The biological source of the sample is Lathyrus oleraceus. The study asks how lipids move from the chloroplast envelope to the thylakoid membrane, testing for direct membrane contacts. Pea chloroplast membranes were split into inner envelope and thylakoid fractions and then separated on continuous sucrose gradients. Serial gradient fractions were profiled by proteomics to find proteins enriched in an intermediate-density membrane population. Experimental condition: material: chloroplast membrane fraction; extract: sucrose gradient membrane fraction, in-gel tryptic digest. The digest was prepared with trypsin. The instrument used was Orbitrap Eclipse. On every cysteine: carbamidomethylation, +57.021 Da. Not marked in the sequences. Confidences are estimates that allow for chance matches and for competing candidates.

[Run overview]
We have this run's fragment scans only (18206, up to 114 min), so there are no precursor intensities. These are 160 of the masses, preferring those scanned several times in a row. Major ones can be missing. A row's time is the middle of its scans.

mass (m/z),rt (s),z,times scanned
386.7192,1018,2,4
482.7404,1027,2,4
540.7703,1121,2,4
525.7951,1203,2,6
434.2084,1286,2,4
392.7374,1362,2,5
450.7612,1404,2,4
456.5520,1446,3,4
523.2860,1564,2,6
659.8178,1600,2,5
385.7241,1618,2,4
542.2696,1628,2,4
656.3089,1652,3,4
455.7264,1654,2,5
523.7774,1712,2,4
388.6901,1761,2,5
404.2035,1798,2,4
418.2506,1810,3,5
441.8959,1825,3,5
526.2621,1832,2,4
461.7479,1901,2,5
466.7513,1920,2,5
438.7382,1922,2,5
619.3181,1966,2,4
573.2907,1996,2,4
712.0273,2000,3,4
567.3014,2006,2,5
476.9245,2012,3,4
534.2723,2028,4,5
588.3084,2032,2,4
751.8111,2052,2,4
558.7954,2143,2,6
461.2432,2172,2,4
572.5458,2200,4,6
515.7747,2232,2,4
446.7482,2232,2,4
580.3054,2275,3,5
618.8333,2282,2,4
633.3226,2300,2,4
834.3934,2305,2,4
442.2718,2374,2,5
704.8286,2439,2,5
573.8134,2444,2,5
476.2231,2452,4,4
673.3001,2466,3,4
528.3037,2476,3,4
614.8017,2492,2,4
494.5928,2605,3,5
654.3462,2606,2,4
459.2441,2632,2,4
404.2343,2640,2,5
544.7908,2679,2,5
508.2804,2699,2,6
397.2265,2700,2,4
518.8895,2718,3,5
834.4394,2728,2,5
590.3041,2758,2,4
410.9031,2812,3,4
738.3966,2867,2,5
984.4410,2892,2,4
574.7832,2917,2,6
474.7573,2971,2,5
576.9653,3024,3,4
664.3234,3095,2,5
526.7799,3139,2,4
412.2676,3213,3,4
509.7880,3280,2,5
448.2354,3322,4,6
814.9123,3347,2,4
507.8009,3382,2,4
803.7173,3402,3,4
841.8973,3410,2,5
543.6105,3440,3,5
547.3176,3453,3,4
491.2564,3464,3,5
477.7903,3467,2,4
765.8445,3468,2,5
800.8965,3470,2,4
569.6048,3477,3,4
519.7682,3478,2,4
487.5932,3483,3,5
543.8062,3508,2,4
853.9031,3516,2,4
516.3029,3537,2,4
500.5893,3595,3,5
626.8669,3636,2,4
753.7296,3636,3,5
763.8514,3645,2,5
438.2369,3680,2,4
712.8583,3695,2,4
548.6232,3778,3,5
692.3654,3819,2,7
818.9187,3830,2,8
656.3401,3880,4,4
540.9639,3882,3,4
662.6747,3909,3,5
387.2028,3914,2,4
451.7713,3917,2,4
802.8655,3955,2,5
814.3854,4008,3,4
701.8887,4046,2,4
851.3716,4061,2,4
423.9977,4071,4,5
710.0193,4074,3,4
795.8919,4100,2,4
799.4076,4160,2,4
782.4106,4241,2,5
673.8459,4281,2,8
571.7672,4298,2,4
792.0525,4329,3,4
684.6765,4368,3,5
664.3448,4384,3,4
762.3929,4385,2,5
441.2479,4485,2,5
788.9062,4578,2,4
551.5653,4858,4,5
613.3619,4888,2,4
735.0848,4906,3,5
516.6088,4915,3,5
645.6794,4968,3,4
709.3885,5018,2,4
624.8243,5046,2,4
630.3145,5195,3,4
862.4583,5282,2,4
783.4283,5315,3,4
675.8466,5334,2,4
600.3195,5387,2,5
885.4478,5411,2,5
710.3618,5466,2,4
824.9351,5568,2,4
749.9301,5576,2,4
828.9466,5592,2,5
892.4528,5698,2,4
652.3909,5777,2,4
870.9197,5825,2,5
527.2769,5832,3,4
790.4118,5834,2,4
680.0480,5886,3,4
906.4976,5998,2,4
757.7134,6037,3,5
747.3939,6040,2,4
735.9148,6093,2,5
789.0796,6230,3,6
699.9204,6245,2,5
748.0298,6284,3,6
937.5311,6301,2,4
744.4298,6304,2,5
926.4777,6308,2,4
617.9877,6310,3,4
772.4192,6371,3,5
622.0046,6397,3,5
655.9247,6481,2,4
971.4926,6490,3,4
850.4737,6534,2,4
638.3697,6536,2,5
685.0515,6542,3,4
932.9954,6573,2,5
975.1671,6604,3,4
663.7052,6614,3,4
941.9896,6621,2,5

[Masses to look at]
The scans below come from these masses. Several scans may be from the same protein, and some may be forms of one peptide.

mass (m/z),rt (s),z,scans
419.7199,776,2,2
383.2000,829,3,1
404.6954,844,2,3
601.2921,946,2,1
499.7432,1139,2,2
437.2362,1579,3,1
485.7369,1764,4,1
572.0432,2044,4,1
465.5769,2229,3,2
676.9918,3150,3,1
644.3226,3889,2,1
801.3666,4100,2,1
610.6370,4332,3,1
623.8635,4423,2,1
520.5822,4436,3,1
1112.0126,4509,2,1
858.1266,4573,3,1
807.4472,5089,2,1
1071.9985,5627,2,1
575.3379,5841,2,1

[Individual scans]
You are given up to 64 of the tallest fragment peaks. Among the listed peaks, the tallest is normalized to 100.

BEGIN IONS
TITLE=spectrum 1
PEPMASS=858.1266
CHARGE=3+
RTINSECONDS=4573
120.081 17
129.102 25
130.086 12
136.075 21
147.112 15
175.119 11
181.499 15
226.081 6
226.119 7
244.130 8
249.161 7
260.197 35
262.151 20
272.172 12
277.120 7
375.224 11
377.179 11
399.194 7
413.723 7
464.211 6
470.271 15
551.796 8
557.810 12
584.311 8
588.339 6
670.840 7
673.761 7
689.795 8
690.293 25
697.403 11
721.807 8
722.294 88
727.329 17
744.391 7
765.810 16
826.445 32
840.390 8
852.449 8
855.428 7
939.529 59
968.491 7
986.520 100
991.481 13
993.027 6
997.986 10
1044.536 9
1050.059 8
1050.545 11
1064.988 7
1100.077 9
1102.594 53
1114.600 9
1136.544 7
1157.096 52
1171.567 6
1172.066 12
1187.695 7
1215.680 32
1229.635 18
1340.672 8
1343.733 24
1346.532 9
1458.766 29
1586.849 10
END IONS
Top candidate: GRQEILELYLQDKPTAENVDIK
Probability correct: 0.99
Next best: none
Source protein: Ftsh-like protease (ftsh11, Q6A167)
Peak assignments: 986.520 -> y9, 939.529 -> b8, 1102.594 -> b9, 1157.096 -> b20++, 260.197 -> y2, 826.445 -> b7, 1215.680 -> b10, 1458.766 -> b12, 129.102 -> y1-H2O, 1343.733 -> b11, 136.075 -> Y immonium, 1229.635 -> y11, 470.271 -> b8++, 147.112 -> y1, 130.086 -> y1-NH3, 557.810 -> y10++, 697.403 -> b6, 375.224 -> y3, 1586.849 -> b13, 1114.600 -> y10, 551.796 -> b9++, 1050.059 -> b18++, 1340.672 -> y12-NH3, 852.449 -> p-NH3+++, 584.311 -> b5, 244.130 -> DK internal, 413.723 -> b7++, 670.840 -> y12-NH3++, 968.491 -> y9-H2O, 993.027 -> b17++, 588.339 -> y5

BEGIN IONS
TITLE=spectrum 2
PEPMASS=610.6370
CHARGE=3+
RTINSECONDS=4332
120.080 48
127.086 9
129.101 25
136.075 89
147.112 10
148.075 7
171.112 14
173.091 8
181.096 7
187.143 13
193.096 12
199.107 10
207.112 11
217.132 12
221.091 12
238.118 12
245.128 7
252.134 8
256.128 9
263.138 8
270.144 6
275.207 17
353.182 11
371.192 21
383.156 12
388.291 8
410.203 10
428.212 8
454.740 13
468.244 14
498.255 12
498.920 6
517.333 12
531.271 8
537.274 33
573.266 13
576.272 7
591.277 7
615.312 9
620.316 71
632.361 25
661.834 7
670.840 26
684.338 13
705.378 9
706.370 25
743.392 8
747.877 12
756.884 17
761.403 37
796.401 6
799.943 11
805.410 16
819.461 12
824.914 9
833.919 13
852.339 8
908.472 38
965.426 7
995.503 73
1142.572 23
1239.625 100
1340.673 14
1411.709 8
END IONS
Top candidate: YGPTATPFSFEDEIKK
Probability correct: 0.99
Next best: none
Source protein: Glutathione peroxidase (KIW84_032241, A0A9D5B1M3)
Peak assignments: 1239.625 -> y10, 136.075 -> Y immonium, 995.503 -> y8, 620.316 -> y10++, 120.080 -> F immonium, 908.472 -> y7, 761.403 -> y6, 537.274 -> y14+++, 670.840 -> y11++, 129.101 -> y1-H2O, 632.361 -> y5, 1142.572 -> y9, 371.192 -> PTAT internal, 756.884 -> y13++, 275.207 -> y2, 805.410 -> y14++, 1340.673 -> y11, 171.112 -> PT-CO internal, 468.244 -> PTATP internal, 454.740 -> y7++, 833.919 -> y15++, 573.266 -> b6-H2O, 217.132 -> PF-CO internal, 498.255 -> y8++, 193.096 -> a2, 517.333 -> y4, 747.877 -> y13-H2O++, 221.091 -> b2, 238.118 -> GPT-H2O internal, 147.112 -> y1, 199.107 -> PT internal, 615.312 -> PTATPF internal, 824.914 -> y15-H2O++, 256.128 -> GPT internal, 173.091 -> TA internal, 252.134 -> PTA-H2O internal, 1411.709 -> y12, 388.291 -> y3, 743.392 -> y6-H2O, 181.096 -> PT-H2O internal, 245.128 -> PF internal, 661.834 -> y11-H2O++, 591.277 -> b6, 270.144 -> PTA internal, 796.401 -> y14-H2O++

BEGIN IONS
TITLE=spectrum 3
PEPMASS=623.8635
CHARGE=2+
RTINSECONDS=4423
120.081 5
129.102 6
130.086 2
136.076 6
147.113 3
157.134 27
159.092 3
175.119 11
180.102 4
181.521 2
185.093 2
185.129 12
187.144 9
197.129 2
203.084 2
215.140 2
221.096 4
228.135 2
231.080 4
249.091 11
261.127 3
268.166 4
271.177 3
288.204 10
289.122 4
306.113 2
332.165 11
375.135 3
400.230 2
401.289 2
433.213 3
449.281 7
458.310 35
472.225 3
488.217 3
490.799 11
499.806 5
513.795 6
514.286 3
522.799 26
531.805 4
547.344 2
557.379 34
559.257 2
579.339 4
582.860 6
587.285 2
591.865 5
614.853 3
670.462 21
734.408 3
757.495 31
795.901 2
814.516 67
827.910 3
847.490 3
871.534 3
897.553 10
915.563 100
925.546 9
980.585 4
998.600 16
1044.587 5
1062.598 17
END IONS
Top candidate: ALM[+15.9949]TGSIVGIIR
Probability correct: 0.99
Next best: none
Source protein: Aldehyde dehydrogenase (KIW84_061168, A0A9D4W286)
Peak assignments: 915.563 -> y9, 814.516 -> y8, 458.310 -> y4, 557.379 -> y5, 757.495 -> y7, 157.134 -> a2, 522.799 -> y10-H2O++, 670.462 -> y6, 1062.598 -> y10, 998.600 -> y10-CH4SO, 185.129 -> b2, 249.091 -> M[+15.9949]T internal, 175.119 -> y1, 332.165 -> b3, 288.204 -> y2, 897.553 -> y9-H2O, 449.281 -> y9-H2O++, 499.806 -> y10-CH4SO++, 1044.587 -> y10-H2O, 591.865 -> p-CH4SO++, 531.805 -> y10++, 579.339 -> y11-H2O++, 221.096 -> M[+15.9949]T-CO internal, 231.080 -> M[+15.9949]T-H2O internal, 268.166 -> b3-CH4SO, 261.127 -> LM[+15.9949] internal, 614.853 -> p-H2O++, 271.177 -> y2-NH3, 472.225 -> b5-H2O, 433.213 -> b4, 401.289 -> y3, 559.257 -> b6-H2O, 306.113 -> M[+15.9949]TG internal

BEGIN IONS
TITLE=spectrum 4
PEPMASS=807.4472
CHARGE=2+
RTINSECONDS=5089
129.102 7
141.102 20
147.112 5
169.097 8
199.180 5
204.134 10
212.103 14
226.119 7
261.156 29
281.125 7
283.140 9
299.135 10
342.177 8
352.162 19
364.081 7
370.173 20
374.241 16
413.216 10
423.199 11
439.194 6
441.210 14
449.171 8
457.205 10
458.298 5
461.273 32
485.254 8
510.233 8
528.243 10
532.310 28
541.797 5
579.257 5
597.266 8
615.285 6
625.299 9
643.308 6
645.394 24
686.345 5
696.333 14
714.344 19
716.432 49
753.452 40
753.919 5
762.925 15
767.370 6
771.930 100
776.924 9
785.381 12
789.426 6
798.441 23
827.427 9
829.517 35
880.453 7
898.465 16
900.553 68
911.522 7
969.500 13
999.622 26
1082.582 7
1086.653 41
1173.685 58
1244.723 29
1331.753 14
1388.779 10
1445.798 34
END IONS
Top candidate: APGGSASSVAIALASLGGK
Probability correct: 0.99
Next best: none
Source protein: Fructokinase-like 2 (KIW84_023860, A0A9D4YIK8)
Peak assignments: 771.930 -> y18++, 900.553 -> y10, 1173.685 -> y13, 716.432 -> y8, 1086.653 -> y12, 829.517 -> y9, 1445.798 -> y17, 461.273 -> y5, 261.156 -> y3, 1244.723 -> y14, 532.310 -> y6, 999.622 -> y11, 645.394 -> y7, 798.441 -> p-H2O++, 370.173 -> b5, 141.102 -> a2, 352.162 -> b5-H2O, 714.344 -> b9, 374.241 -> y4, 898.465 -> b11, 762.925 -> y18-H2O++, 696.333 -> b9-H2O, 1331.753 -> y15, 212.103 -> PGG internal, 441.210 -> b6, 969.500 -> b12, 785.381 -> b10, 423.199 -> b6-H2O, 299.135 -> PGGS internal, 528.243 -> b7, 1388.779 -> y16, 457.205 -> PGGSAS internal, 413.216 -> a6, 204.134 -> y2, 283.140 -> b4, 510.233 -> b7-H2O, 169.097 -> b2, 597.266 -> b8-H2O, 342.177 -> a5, 129.102 -> y1-H2O, 880.453 -> b11-H2O, 226.119 -> b3, 1082.582 -> b13, 767.370 -> b10-H2O, 147.112 -> y1, 686.345 -> a9

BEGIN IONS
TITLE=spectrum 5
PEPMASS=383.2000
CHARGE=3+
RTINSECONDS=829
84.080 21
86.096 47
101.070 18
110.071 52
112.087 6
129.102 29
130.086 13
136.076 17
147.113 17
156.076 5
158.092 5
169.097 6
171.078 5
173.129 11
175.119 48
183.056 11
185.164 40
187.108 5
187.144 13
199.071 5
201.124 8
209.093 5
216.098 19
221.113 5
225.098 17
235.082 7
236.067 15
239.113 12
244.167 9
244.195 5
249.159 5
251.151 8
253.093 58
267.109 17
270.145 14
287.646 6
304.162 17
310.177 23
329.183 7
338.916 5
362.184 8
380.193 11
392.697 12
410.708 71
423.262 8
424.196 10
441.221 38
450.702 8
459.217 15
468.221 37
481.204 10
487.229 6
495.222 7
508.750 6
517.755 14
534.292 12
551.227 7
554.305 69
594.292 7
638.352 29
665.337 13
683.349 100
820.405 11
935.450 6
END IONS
Top candidate: LVDHELHER
Probability correct: 0.99
Next best: none
Source protein: Fructokinase-like 2 (KIW84_023860, A0A9D4YIK8)
Peak assignments: 683.349 -> y5, 410.708 -> y6++, 554.305 -> y4, 253.093 -> DH internal, 110.071 -> H immonium, 175.119 -> y1, 86.096 -> L/I immonium, 185.164 -> a2, 441.221 -> y3, 468.221 -> y7++, 310.177 -> b3-H2O, 267.109 -> HE internal, 225.098 -> DH-CO internal, 304.162 -> y2, 459.217 -> y7-H2O++, 517.755 -> y8++, 665.337 -> y5-H2O, 239.113 -> HE-CO internal, 380.193 -> HEL internal, 820.405 -> y6, 481.204 -> VDHE internal, 424.196 -> y3-NH3, 251.151 -> LH internal, 362.184 -> HEL-H2O internal, 594.292 -> b5, 495.222 -> DHEL internal, 508.750 -> y8-H2O++, 112.087 -> R-NH3 immonium, 221.113 -> y3++, 158.092 -> y1-NH3

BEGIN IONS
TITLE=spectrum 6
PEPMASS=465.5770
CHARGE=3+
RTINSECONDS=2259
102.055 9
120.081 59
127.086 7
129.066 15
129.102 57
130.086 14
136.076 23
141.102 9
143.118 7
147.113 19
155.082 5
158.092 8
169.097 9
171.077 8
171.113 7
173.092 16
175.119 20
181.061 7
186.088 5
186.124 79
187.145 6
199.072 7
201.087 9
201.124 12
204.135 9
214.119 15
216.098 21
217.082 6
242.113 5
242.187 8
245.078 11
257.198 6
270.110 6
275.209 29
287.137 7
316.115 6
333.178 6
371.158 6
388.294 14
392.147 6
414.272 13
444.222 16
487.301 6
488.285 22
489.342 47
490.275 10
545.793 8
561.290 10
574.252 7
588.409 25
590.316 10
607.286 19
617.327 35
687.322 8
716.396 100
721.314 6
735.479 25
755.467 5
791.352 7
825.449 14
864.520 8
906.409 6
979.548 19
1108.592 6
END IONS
Top candidate: no peptide assigned

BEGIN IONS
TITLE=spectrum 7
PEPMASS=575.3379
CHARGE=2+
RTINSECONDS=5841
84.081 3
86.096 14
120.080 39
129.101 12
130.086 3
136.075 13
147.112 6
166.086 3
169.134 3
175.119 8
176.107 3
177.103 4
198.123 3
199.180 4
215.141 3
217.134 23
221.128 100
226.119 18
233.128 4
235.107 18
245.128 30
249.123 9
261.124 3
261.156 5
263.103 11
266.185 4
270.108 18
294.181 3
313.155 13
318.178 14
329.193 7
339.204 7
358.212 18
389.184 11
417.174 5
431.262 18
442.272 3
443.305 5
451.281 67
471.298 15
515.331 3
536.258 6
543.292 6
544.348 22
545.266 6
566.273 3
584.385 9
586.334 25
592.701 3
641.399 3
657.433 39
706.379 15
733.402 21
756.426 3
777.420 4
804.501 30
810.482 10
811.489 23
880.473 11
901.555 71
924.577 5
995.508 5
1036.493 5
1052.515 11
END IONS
Top candidate: TFPFILLGNK
Probability correct: 0.99
Next best: none
Source protein: a variant or close relative of Ras-related protein Rab7 (P31022)
Peak assignments: 221.128 -> a2, 901.555 -> y8, 451.281 -> y8++, 657.433 -> y6, 120.080 -> F immonium, 804.501 -> y7, 245.128 -> FP internal, 217.134 -> FP-CO internal, 544.348 -> y5, 358.212 -> PFI internal, 431.262 -> y4, 471.298 -> PFIL internal, 318.178 -> y3, 86.096 -> L/I immonium, 129.101 -> y1-H2O, 249.123 -> b2, 584.385 -> PFILL internal, 147.112 -> y1, 261.156 -> y2, 84.081 -> K-NH3 immonium, 130.086 -> y1-NH3

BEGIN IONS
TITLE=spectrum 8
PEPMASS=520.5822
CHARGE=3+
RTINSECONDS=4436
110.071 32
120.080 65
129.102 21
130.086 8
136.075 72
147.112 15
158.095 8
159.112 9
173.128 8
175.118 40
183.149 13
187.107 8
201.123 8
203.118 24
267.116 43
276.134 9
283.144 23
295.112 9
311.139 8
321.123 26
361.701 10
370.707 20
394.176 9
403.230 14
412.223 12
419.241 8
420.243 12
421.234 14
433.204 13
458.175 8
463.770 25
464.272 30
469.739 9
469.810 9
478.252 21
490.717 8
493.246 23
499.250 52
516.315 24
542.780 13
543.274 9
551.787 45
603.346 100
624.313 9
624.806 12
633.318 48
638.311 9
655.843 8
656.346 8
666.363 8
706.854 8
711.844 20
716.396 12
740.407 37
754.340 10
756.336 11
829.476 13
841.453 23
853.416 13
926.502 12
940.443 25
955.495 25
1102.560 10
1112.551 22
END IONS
Top candidate: M[+15.9949]FYFNTHSLLDR
Probability correct: 0.99
Next best: none
Source protein: Fructokinase-like 2 (KIW84_023860, A0A9D4YIK8)
Peak assignments: 603.346 -> y5, 136.075 -> Y immonium, 120.080 -> F immonium, 499.250 -> p-CH4SO+++, 633.318 -> y10++, 551.787 -> y9++, 267.116 -> a2, 175.118 -> y1, 740.407 -> y6, 110.071 -> H immonium, 955.495 -> y8, 516.315 -> y4, 283.144 -> FY-CO internal, 841.453 -> y7, 478.252 -> y8++, 370.707 -> y6++, 421.234 -> y7++, 403.230 -> y3, 542.780 -> y9-H2O++, 412.223 -> y7-H2O++, 624.806 -> y10-NH3++, 756.336 -> b6-CH4SO, 1102.560 -> y9, 361.701 -> y6-H2O++, 469.739 -> y8-NH3++, 543.274 -> y9-NH3++, 394.176 -> b3-CH4SO, 624.313 -> y10-H2O++, 295.112 -> b2, 706.854 -> y11++, 158.095 -> y1-NH3, 201.123 -> SL internal, 458.175 -> b3, 173.128 -> SL-CO internal, 311.139 -> FY internal

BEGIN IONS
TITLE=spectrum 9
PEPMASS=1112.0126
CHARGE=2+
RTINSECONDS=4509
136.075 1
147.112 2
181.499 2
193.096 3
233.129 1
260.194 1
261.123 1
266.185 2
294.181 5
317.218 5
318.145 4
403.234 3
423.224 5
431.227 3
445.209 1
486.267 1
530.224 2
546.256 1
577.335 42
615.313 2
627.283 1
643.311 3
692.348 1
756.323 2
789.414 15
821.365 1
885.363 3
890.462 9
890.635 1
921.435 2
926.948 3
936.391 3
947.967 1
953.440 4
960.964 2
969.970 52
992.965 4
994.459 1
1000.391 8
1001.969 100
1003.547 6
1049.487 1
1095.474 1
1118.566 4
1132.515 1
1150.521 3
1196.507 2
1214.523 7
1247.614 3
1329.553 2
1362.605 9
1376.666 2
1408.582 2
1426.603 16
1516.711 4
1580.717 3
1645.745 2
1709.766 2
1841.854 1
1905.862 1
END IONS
Top candidate: GYPPVEGM[+15.9949]EEDITPDPYGIK
Probability correct: 0.99
Next best: none
Source protein: Fructokinase-like 2 (KIW84_023860, A0A9D4YIK8)
Peak assignments: 1001.969 -> y18++, 969.970 -> y18-CH4SO++, 577.335 -> y5, 789.414 -> y7, 890.462 -> y8, 1003.547 -> y9, 423.224 -> PPVE internal, 317.218 -> y3, 294.181 -> PPV internal, 953.440 -> y17++, 992.965 -> y18-H2O++, 1118.566 -> y10, 318.145 -> b3, 1516.711 -> y14-CH4SO, 1247.614 -> y11, 1580.717 -> y14, 431.227 -> PYGI internal, 643.311 -> b6, 193.096 -> a2, 1376.666 -> y12, 615.313 -> y11-H2O++, 530.224 -> PVEGM[+15.9949] internal, 147.112 -> y1, 1709.766 -> y15, 260.194 -> y2, 627.283 -> PPVEGM[+15.9949] internal, 233.129 -> YP-CO internal, 261.123 -> YP internal, 1905.862 -> y17, 136.075 -> Y immonium

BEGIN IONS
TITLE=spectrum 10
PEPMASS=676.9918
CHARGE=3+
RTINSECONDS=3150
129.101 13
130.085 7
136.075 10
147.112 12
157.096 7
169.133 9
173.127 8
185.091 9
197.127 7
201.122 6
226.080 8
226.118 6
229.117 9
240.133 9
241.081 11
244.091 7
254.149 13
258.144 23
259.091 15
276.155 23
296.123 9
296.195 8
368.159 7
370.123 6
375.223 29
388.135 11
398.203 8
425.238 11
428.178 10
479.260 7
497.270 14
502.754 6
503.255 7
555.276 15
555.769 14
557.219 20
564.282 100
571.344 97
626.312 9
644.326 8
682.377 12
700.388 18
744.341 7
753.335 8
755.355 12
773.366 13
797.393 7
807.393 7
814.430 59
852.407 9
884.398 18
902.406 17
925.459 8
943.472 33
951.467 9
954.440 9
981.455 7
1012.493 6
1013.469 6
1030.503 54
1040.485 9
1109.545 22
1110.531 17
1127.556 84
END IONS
Top candidate: ASLGSVEEEPSENEPVVEK
Probability correct: 0.99
Next best: none
Source protein: Fructokinase-like 2 (KIW84_023860, A0A9D4YIK8)
Peak assignments: 564.282 -> y10++, 571.344 -> y5, 1127.556 -> y10, 814.430 -> y7, 1030.503 -> y9, 943.472 -> y8, 375.223 -> y3, 276.155 -> y2, 258.144 -> y2-H2O, 1109.545 -> y10-H2O, 557.219 -> PSENE internal, 700.388 -> y6, 884.398 -> b9-H2O, 1110.531 -> y10-NH3, 902.406 -> b9, 555.276 -> y10-H2O++, 259.091 -> EE internal, 555.769 -> y10-NH3++, 497.270 -> b6-H2O, 254.149 -> b3-H2O, 773.366 -> b8, 129.101 -> y1-H2O, 682.377 -> y6-H2O, 147.112 -> y1, 755.355 -> b8-H2O, 241.081 -> EE-H2O internal, 425.238 -> EPVV internal, 388.135 -> EEE internal, 428.178 -> PSEN internal, 229.117 -> VE internal, 169.133 -> PV-CO internal, 626.312 -> b7-H2O, 185.091 -> PS internal, 925.459 -> y8-H2O, 296.195 -> PVV internal, 398.203 -> b5-H2O, 226.080 -> EN-H2O internal, 644.326 -> b7, 173.127 -> SL-CO internal, 197.127 -> PV internal, 981.455 -> b10-H2O, 130.085 -> y1-NH3, 244.091 -> EN internal, 157.096 -> PS-CO internal, 201.122 -> SL internal, 370.123 -> EEE-H2O internal, 1013.469 -> y9-NH3, 1012.493 -> y9-H2O

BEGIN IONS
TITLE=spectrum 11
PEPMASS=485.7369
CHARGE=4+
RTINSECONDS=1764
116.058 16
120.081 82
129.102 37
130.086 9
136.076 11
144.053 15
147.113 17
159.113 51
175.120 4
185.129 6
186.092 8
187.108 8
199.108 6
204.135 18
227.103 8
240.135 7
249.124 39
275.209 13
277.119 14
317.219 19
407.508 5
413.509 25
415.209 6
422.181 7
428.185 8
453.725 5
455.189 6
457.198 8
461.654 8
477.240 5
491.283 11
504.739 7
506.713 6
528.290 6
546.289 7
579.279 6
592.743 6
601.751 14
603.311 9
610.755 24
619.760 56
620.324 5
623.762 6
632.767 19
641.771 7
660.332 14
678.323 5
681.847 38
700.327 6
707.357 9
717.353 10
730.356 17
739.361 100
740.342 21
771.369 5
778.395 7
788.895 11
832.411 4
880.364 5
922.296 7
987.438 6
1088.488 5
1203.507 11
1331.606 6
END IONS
Top candidate: FESVDGERLEASESEKK
Probability correct: 0.99
Next best: none
Source protein: Ftsh-like protease (ftsh11, Q6A167)
Peak assignments: 739.361 -> y13++, 120.081 -> F immonium, 249.124 -> a2, 681.847 -> y12++, 129.102 -> y1-H2O, 730.356 -> y13-H2O++, 147.113 -> y1, 277.119 -> b2, 275.209 -> y2, 788.895 -> y14++, 491.283 -> y4, 130.086 -> y1-NH3, 707.357 -> y6, 778.395 -> y7, 620.324 -> y5, 832.411 -> y15++

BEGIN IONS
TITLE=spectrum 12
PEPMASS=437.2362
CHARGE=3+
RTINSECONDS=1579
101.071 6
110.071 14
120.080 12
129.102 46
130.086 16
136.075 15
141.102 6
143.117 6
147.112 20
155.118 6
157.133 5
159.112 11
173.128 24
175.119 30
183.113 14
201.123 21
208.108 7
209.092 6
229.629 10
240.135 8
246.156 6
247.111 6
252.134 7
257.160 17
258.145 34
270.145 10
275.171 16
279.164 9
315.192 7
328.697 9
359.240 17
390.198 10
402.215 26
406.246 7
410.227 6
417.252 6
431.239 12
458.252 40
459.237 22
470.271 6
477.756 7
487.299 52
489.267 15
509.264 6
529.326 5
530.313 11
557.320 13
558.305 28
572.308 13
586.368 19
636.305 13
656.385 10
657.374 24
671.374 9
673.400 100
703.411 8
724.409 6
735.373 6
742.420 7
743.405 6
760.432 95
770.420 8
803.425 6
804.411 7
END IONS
Top candidate: QPLHVVM[+15.9949]VDQK
Probability correct: 0.99
Next best: none
Source protein: Ftsh-like protease (ftsh11, Q6A167)
Peak assignments: 129.102 -> y1-H2O, 458.252 -> b4-H2O, 258.145 -> y2-NH3, 558.305 -> b5-NH3, 402.215 -> b7-H2O++, 657.374 -> b6-NH3, 459.237 -> b4-NH3, 147.112 -> y1, 257.160 -> y2-H2O, 130.086 -> y1-NH3, 275.171 -> y2, 489.267 -> y4, 110.071 -> H immonium, 557.320 -> b5-H2O, 572.308 -> y5-CH4SO, 636.305 -> y5, 656.385 -> b6-H2O, 390.198 -> y3, 229.629 -> b4-H2O++, 279.164 -> b5-H2O++, 671.374 -> y6-CH4SO, 328.697 -> b6-H2O++, 208.108 -> b2-H2O, 804.411 -> b7-NH3, 803.425 -> b7-H2O, 209.092 -> b2-NH3, 735.373 -> y6, 509.264 -> b9-H2O++, 101.071 -> a1

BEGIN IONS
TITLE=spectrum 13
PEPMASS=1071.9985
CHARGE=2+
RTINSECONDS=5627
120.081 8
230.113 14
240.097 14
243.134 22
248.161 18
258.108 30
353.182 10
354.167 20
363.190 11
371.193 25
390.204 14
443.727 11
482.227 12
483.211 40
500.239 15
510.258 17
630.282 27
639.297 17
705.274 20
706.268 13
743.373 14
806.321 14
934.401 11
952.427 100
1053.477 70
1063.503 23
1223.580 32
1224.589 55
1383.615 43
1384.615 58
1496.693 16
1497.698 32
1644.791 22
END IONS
Top candidate: QELEFLCGITPSEEFDTK
Probability correct: 0.99
Next best: none
Source protein: Fructokinase-like 2 (KIW84_023860, A0A9D4YIK8)
Peak assignments: 952.427 -> y8, 1053.477 -> y9, 1384.615 -> y12 iso1, 1383.615 -> y12, 483.211 -> b4-NH3, 1223.580 -> y11, 258.108 -> b2, 630.282 -> b5-NH3, 371.193 -> b3, 243.134 -> EL internal, 354.167 -> b3-NH3, 705.274 -> PSEEFD internal, 248.161 -> y2, 639.297 -> y5, 510.258 -> y4, 1496.693 -> y13, 500.239 -> b4, 240.097 -> b2-H2O, 230.113 -> a2, 743.373 -> b6-NH3, 390.204 -> LEF internal, 482.227 -> b4-H2O, 363.190 -> y3, 353.182 -> b3-H2O, 120.081 -> F immonium

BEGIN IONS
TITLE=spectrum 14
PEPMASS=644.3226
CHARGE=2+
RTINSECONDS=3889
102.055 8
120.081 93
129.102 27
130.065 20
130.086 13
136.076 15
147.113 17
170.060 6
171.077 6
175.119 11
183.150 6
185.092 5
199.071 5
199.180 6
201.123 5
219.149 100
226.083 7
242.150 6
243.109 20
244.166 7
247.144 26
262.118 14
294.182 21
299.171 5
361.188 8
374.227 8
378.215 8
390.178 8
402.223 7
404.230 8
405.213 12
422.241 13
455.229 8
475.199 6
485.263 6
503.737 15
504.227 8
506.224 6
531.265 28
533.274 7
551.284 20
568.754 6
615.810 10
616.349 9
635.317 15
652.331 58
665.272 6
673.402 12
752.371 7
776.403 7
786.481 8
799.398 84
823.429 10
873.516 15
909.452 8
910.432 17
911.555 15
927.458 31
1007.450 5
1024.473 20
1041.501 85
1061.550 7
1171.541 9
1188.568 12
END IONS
Top candidate: VFNQFTEQFK
Probability correct: 0.99
Next best: none
Source protein: UDP-sulfoquinovose synthase (KIW84_032577, A0A9D5AYW1)
Peak assignments: 219.149 -> a2, 120.081 -> F immonium, 1041.501 -> y8, 799.398 -> y6, 652.331 -> y5, 927.458 -> y7, 129.102 -> y1-H2O, 247.144 -> b2, 294.182 -> y2, 1024.473 -> y8-NH3, 551.284 -> y4, 243.109 -> NQ internal, 147.113 -> y1, 910.432 -> y7-NH3, 635.317 -> p-H2O++, 262.118 -> FN internal, 422.241 -> y3, 130.086 -> y1-NH3, 405.213 -> y3-NH3, 1188.568 -> y9, 1171.541 -> y9-NH3, 455.229 -> y7-H2O++, 390.178 -> FNQ internal, 909.452 -> y7-H2O, 361.188 -> b3, 102.055 -> E immonium, 404.230 -> y3-H2O, 533.274 -> y4-H2O, 506.224 -> QFTE internal

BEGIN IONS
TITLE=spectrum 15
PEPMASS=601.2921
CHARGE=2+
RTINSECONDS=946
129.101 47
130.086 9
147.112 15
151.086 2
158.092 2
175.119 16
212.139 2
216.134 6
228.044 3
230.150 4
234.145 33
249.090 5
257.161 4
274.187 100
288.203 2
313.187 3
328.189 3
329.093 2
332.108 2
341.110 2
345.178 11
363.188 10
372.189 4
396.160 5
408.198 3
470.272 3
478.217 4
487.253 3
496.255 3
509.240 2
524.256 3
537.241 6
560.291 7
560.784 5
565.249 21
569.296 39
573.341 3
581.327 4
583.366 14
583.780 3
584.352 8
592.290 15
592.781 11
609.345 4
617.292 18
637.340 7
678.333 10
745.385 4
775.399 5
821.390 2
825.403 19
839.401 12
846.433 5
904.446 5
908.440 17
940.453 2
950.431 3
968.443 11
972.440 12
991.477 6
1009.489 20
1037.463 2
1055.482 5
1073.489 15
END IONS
Top candidate: KTM[+15.9949]FISDESK
Probability correct: 0.99
Next best: none
Source protein: Ftsh-like protease (ftsh11, Q6A167)
Peak assignments: 129.101 -> y1-H2O, 569.296 -> p-CH4SO++, 234.145 -> y2, 565.249 -> y5, 1009.489 -> y9-CH4SO, 825.403 -> y7, 908.440 -> y8-CH4SO, 1073.489 -> y9, 592.290 -> p-H2O++, 147.112 -> y1, 839.401 -> b7, 972.440 -> y8, 968.443 -> b8, 345.178 -> y3-H2O, 592.781 -> p-NH3++, 363.188 -> y3, 678.333 -> y6, 130.086 -> y1-NH3, 637.340 -> b5, 537.241 -> y9++, 216.134 -> y2-H2O, 991.477 -> b9-CH4SO, 1055.482 -> b9, 396.160 -> TM[+15.9949]F internal, 904.446 -> b8-CH4SO, 775.399 -> b7-CH4SO, 478.217 -> y4, 230.150 -> b2, 609.345 -> a5, 408.198 -> M[+15.9949]FI internal, 573.341 -> b5-CH4SO, 524.256 -> b4, 950.431 -> b8-H2O, 313.187 -> b3-CH4SO, 940.453 -> a8, 1037.463 -> b9-H2O, 821.390 -> b7-H2O, 332.108 -> SDE internal, 212.139 -> b2-H2O

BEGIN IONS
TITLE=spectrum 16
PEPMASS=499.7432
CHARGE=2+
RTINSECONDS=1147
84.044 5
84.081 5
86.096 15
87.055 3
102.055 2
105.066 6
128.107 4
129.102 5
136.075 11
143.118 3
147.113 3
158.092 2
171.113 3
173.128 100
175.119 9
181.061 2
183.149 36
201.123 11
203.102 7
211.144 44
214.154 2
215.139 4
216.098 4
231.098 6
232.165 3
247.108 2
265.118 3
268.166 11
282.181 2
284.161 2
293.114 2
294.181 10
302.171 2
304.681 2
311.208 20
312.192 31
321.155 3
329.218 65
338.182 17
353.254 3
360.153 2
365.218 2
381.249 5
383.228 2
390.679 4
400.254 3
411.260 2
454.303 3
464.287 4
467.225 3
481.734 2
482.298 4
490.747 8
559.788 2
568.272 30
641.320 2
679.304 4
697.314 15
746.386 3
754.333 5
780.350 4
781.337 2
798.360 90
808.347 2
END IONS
Top candidate: SITETEYR
Probability correct: 0.99
Next best: none
Source protein: Fructokinase-like 2 (KIW84_023860, A0A9D4YIK8)
Peak assignments: 173.128 -> a2, 798.360 -> y6, 568.272 -> y4, 338.182 -> y2, 697.314 -> y5, 86.096 -> L/I immonium, 201.123 -> b2, 136.075 -> Y immonium, 175.119 -> y1, 203.102 -> TE-CO internal, 231.098 -> TE internal, 84.044 -> E-H2O immonium, 390.679 -> y6-H2O++, 780.350 -> y6-H2O, 215.139 -> IT internal, 679.304 -> y5-H2O, 321.155 -> y2-NH3, 467.225 -> y3, 265.118 -> EY-CO internal, 284.161 -> b3-H2O, 302.171 -> b3, 293.114 -> EY internal, 102.055 -> E immonium, 158.092 -> y1-NH3, 781.337 -> y6-NH3

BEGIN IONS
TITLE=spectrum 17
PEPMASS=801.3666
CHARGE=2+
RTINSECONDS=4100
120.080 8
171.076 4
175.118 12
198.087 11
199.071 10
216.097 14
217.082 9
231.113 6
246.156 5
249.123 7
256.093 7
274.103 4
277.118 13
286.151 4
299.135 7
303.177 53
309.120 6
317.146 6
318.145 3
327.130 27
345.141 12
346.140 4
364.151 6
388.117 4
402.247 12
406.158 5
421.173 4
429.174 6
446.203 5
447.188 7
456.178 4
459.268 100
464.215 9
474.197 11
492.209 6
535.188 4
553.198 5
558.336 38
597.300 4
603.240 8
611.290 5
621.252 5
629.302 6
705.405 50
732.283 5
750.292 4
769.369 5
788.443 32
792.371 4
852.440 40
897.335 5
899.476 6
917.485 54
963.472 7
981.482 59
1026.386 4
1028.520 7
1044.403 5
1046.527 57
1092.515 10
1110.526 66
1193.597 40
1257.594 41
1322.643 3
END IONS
Top candidate: AGSEFEEM[+15.9949]FVGVGAR
Probability correct: 0.99
Next best: none
Source protein: Ftsh-like protease (ftsh11, Q6A167)
Peak assignments: 459.268 -> y5, 1110.526 -> y10, 981.482 -> y9, 1046.527 -> y10-CH4SO, 917.485 -> y9-CH4SO, 303.177 -> y3, 705.405 -> y7, 1257.594 -> y11, 852.440 -> y8, 1193.597 -> y11-CH4SO, 558.336 -> y6, 788.443 -> y8-CH4SO, 327.130 -> b4-H2O, 216.097 -> b3, 277.118 -> EF internal, 345.141 -> b4, 175.118 -> y1, 402.247 -> y4, 474.197 -> b5-H2O, 198.087 -> b3-H2O, 199.071 -> SE-H2O internal, 1092.515 -> y10-H2O, 464.215 -> a5, 217.082 -> SE internal, 120.080 -> F immonium, 603.240 -> b6-H2O, 249.123 -> EF-CO internal, 963.472 -> y9-H2O, 256.093 -> GSE-H2O internal, 364.151 -> SEF internal, 317.146 -> a4, 492.209 -> b5, 629.302 -> y11++, 769.369 -> p-CH4SO++, 406.158 -> EFE internal, 732.283 -> b7-H2O, 246.156 -> y2, 621.252 -> b6, 1044.403 -> b9, 553.198 -> FEEM[+15.9949] internal, 897.335 -> b8, 750.292 -> b7, 346.140 -> SEF-H2O internal, 1026.386 -> b9-H2O, 286.151 -> y3-NH3, 597.300 -> y11-CH4SO++, 274.103 -> GSE internal, 421.173 -> GSEF internal, 1322.643 -> y12-CH4SO

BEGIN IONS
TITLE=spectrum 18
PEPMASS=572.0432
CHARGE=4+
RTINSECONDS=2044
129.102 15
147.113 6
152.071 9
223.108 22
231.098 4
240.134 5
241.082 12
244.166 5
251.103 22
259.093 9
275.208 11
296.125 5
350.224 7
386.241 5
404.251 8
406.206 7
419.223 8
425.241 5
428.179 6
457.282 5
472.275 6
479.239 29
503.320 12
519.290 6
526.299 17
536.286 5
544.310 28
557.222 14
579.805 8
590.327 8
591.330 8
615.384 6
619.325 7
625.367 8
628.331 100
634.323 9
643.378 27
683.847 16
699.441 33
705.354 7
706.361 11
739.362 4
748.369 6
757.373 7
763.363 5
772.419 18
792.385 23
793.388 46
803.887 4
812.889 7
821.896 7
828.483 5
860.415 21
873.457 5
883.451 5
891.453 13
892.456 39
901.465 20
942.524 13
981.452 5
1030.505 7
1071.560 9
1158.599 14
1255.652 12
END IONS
Top candidate: KASLGSVEEEPSENEPVVEKK
Probability correct: 0.99
Next best: none
Source protein: Fructokinase-like 2 (KIW84_023860, A0A9D4YIK8)
Peak assignments: 628.331 -> y11++, 699.441 -> y6, 544.310 -> b6, 643.378 -> b7, 901.465 -> b9, 772.419 -> b8, 526.299 -> b6-H2O, 683.847 -> y12-H2O++, 129.102 -> y1-H2O, 1158.599 -> y10, 557.222 -> PSENE internal, 942.524 -> y8, 241.082 -> EE-H2O internal, 1255.652 -> y11, 503.320 -> y4, 275.208 -> y2, 259.093 -> EE internal, 1071.560 -> y9, 625.367 -> b7-H2O, 419.223 -> y11+++, 404.251 -> y3, 579.805 -> y10++, 812.889 -> y14-H2O++, 619.325 -> y11-H2O++, 757.373 -> y13++, 821.896 -> y14++, 1030.505 -> b10, 350.224 -> y6++, 147.113 -> y1, 428.179 -> PSEN internal, 748.369 -> y13-H2O++, 615.384 -> a7, 828.483 -> y7, 457.282 -> b5, 536.286 -> y9++, 386.241 -> y3-H2O, 883.451 -> b9-H2O, 425.241 -> EPVV internal, 231.098 -> EE-CO internal

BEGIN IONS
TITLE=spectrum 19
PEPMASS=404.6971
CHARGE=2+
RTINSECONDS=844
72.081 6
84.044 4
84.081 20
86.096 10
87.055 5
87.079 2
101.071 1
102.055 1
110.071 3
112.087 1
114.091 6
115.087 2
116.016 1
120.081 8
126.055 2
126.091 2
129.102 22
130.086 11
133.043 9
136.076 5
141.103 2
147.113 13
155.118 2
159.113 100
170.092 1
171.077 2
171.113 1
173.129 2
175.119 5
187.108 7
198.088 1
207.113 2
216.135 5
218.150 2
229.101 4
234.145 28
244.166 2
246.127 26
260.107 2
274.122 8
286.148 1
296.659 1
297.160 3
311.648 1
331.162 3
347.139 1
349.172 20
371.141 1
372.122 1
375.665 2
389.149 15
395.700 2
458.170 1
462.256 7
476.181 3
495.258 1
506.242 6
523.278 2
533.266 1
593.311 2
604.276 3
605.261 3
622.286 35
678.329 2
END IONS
Top candidate: SVCIDSK
Probability correct: 0.99
Next best: none
Source protein: Fructokinase-like 2 (KIW84_023860, A0A9D4YIK8)
Peak assignments: 159.113 -> a2, 622.286 -> y5, 234.145 -> y2, 246.127 -> CI-CO internal, 129.102 -> y1-H2O, 84.081 -> K-NH3 immonium, 349.172 -> y3, 389.149 -> CID internal, 147.113 -> y1, 130.086 -> y1-NH3, 86.096 -> L/I immonium, 133.043 -> C(cam) immonium, 274.122 -> CI internal, 462.256 -> y4, 187.108 -> b2, 72.081 -> V immonium, 216.135 -> y2-H2O, 605.261 -> y5-NH3, 331.162 -> y3-H2O, 604.276 -> y5-H2O, 476.181 -> CIDS internal, 260.107 -> VC internal, 311.648 -> y5++, 347.139 -> b3

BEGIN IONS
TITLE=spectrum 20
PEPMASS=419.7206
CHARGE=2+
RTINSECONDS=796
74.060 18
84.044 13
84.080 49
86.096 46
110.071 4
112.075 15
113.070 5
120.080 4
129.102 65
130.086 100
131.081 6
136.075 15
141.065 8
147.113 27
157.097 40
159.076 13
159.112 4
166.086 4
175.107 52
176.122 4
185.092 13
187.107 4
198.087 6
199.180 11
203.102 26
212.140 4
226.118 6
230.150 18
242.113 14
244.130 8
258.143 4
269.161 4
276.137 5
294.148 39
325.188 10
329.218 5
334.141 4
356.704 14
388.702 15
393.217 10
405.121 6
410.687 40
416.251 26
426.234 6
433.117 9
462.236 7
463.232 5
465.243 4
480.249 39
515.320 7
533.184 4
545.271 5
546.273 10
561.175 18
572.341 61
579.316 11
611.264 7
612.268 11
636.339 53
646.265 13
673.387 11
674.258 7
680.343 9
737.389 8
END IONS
Top candidate: TTGVSVM[+15.9949]K
Probability correct: 0.99
Next best: none
Source protein: Fructokinase-like 2 (KIW84_023860, A0A9D4YIK8)
Peak assignments: 130.086 -> y1-NH3, 129.102 -> y1-H2O, 572.341 -> y6-CH4SO, 636.339 -> y6, 175.107 -> a2, 84.080 -> K-NH3 immonium, 480.249 -> y4, 294.148 -> y2, 147.113 -> y1, 203.102 -> b2, 416.251 -> y4-CH4SO, 74.060 -> a1, 230.150 -> y2-CH4SO, 242.113 -> b3-H2O, 185.092 -> b2-H2O, 673.387 -> y7-CH4SO, 579.316 -> y5, 393.217 -> y3, 244.130 -> GVS internal, 737.389 -> y7, 515.320 -> y5-CH4SO, 462.236 -> y4-H2O, 226.118 -> GVS-H2O internal, 329.218 -> y3-CH4SO, 276.137 -> y2-H2O, 334.141 -> SVM[+15.9949] internal, 258.143 -> TGV internal

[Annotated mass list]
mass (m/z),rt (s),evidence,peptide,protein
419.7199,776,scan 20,TTGVSVM[+15.9949]K,Fructokinase-like 2 (A0A9D4YIK8)
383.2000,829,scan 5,LVDHELHER,Fructokinase-like 2 (A0A9D4YIK8)
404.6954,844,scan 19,SVCIDSK,Fructokinase-like 2 (A0A9D4YIK8)
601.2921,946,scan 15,KTM[+15.9949]FISDESK,ftsh11
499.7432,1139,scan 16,SITETEYR,Fructokinase-like 2 (A0A9D4YIK8)
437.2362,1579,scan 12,QPLHVVM[+15.9949]VDQK,ftsh11
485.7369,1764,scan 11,FESVDGERLEASESEKK,ftsh11
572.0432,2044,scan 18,KASLGSVEEEPSENEPVVEKK,Fructokinase-like 2 (A0A9D4YIK8)
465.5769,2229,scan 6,unlabelled,-
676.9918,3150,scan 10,ASLGSVEEEPSENEPVVEK,Fructokinase-like 2 (A0A9D4YIK8)
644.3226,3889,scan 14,VFNQFTEQFK,UDP-sulfoquinovose synthase (A0A9D5AYW1)
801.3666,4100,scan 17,AGSEFEEM[+15.9949]FVGVGAR,ftsh11
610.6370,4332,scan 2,YGPTATPFSFEDEIKK,Glutathione peroxidase (A0A9D5B1M3)
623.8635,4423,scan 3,ALM[+15.9949]TGSIVGIIR,Aldehyde dehydrogenase (A0A9D4W286)
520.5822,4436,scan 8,M[+15.9949]FYFNTHSLLDR,Fructokinase-like 2 (A0A9D4YIK8)
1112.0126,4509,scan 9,GYPPVEGM[+15.9949]EEDITPDPYGIK,Fructokinase-like 2 (A0A9D4YIK8)
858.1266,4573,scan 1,GRQEILELYLQDKPTAENVDIK,ftsh11
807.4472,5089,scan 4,APGGSASSVAIALASLGGK,Fructokinase-like 2 (A0A9D4YIK8)
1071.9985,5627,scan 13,QELEFLCGITPSEEFDTK,Fructokinase-like 2 (A0A9D4YIK8)
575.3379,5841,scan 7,TFPFILLGNK,a variant or close relative of Ras-related protein Rab7 (P31022)

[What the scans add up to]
- Scans 1, 11, 12, 15 and 17: 5 peptides of Ftsh-like protease (ftsh11, Q6A167). These scans cover residues 97-113, 258-268, 405-419, 510-531 and 583-592 of its 786 residues.
- Scans 4, 5, 8, 9, 10, 13, 16, 18, 19 and 20: 10 peptides of Fructokinase-like 2 (KIW84_023860, A0A9D4YIK8). These scans cover residues 49-69, 237-245, 259-277, 306-312, 314-321, 355-366, 422-439 and 551-578 of its 590 residues.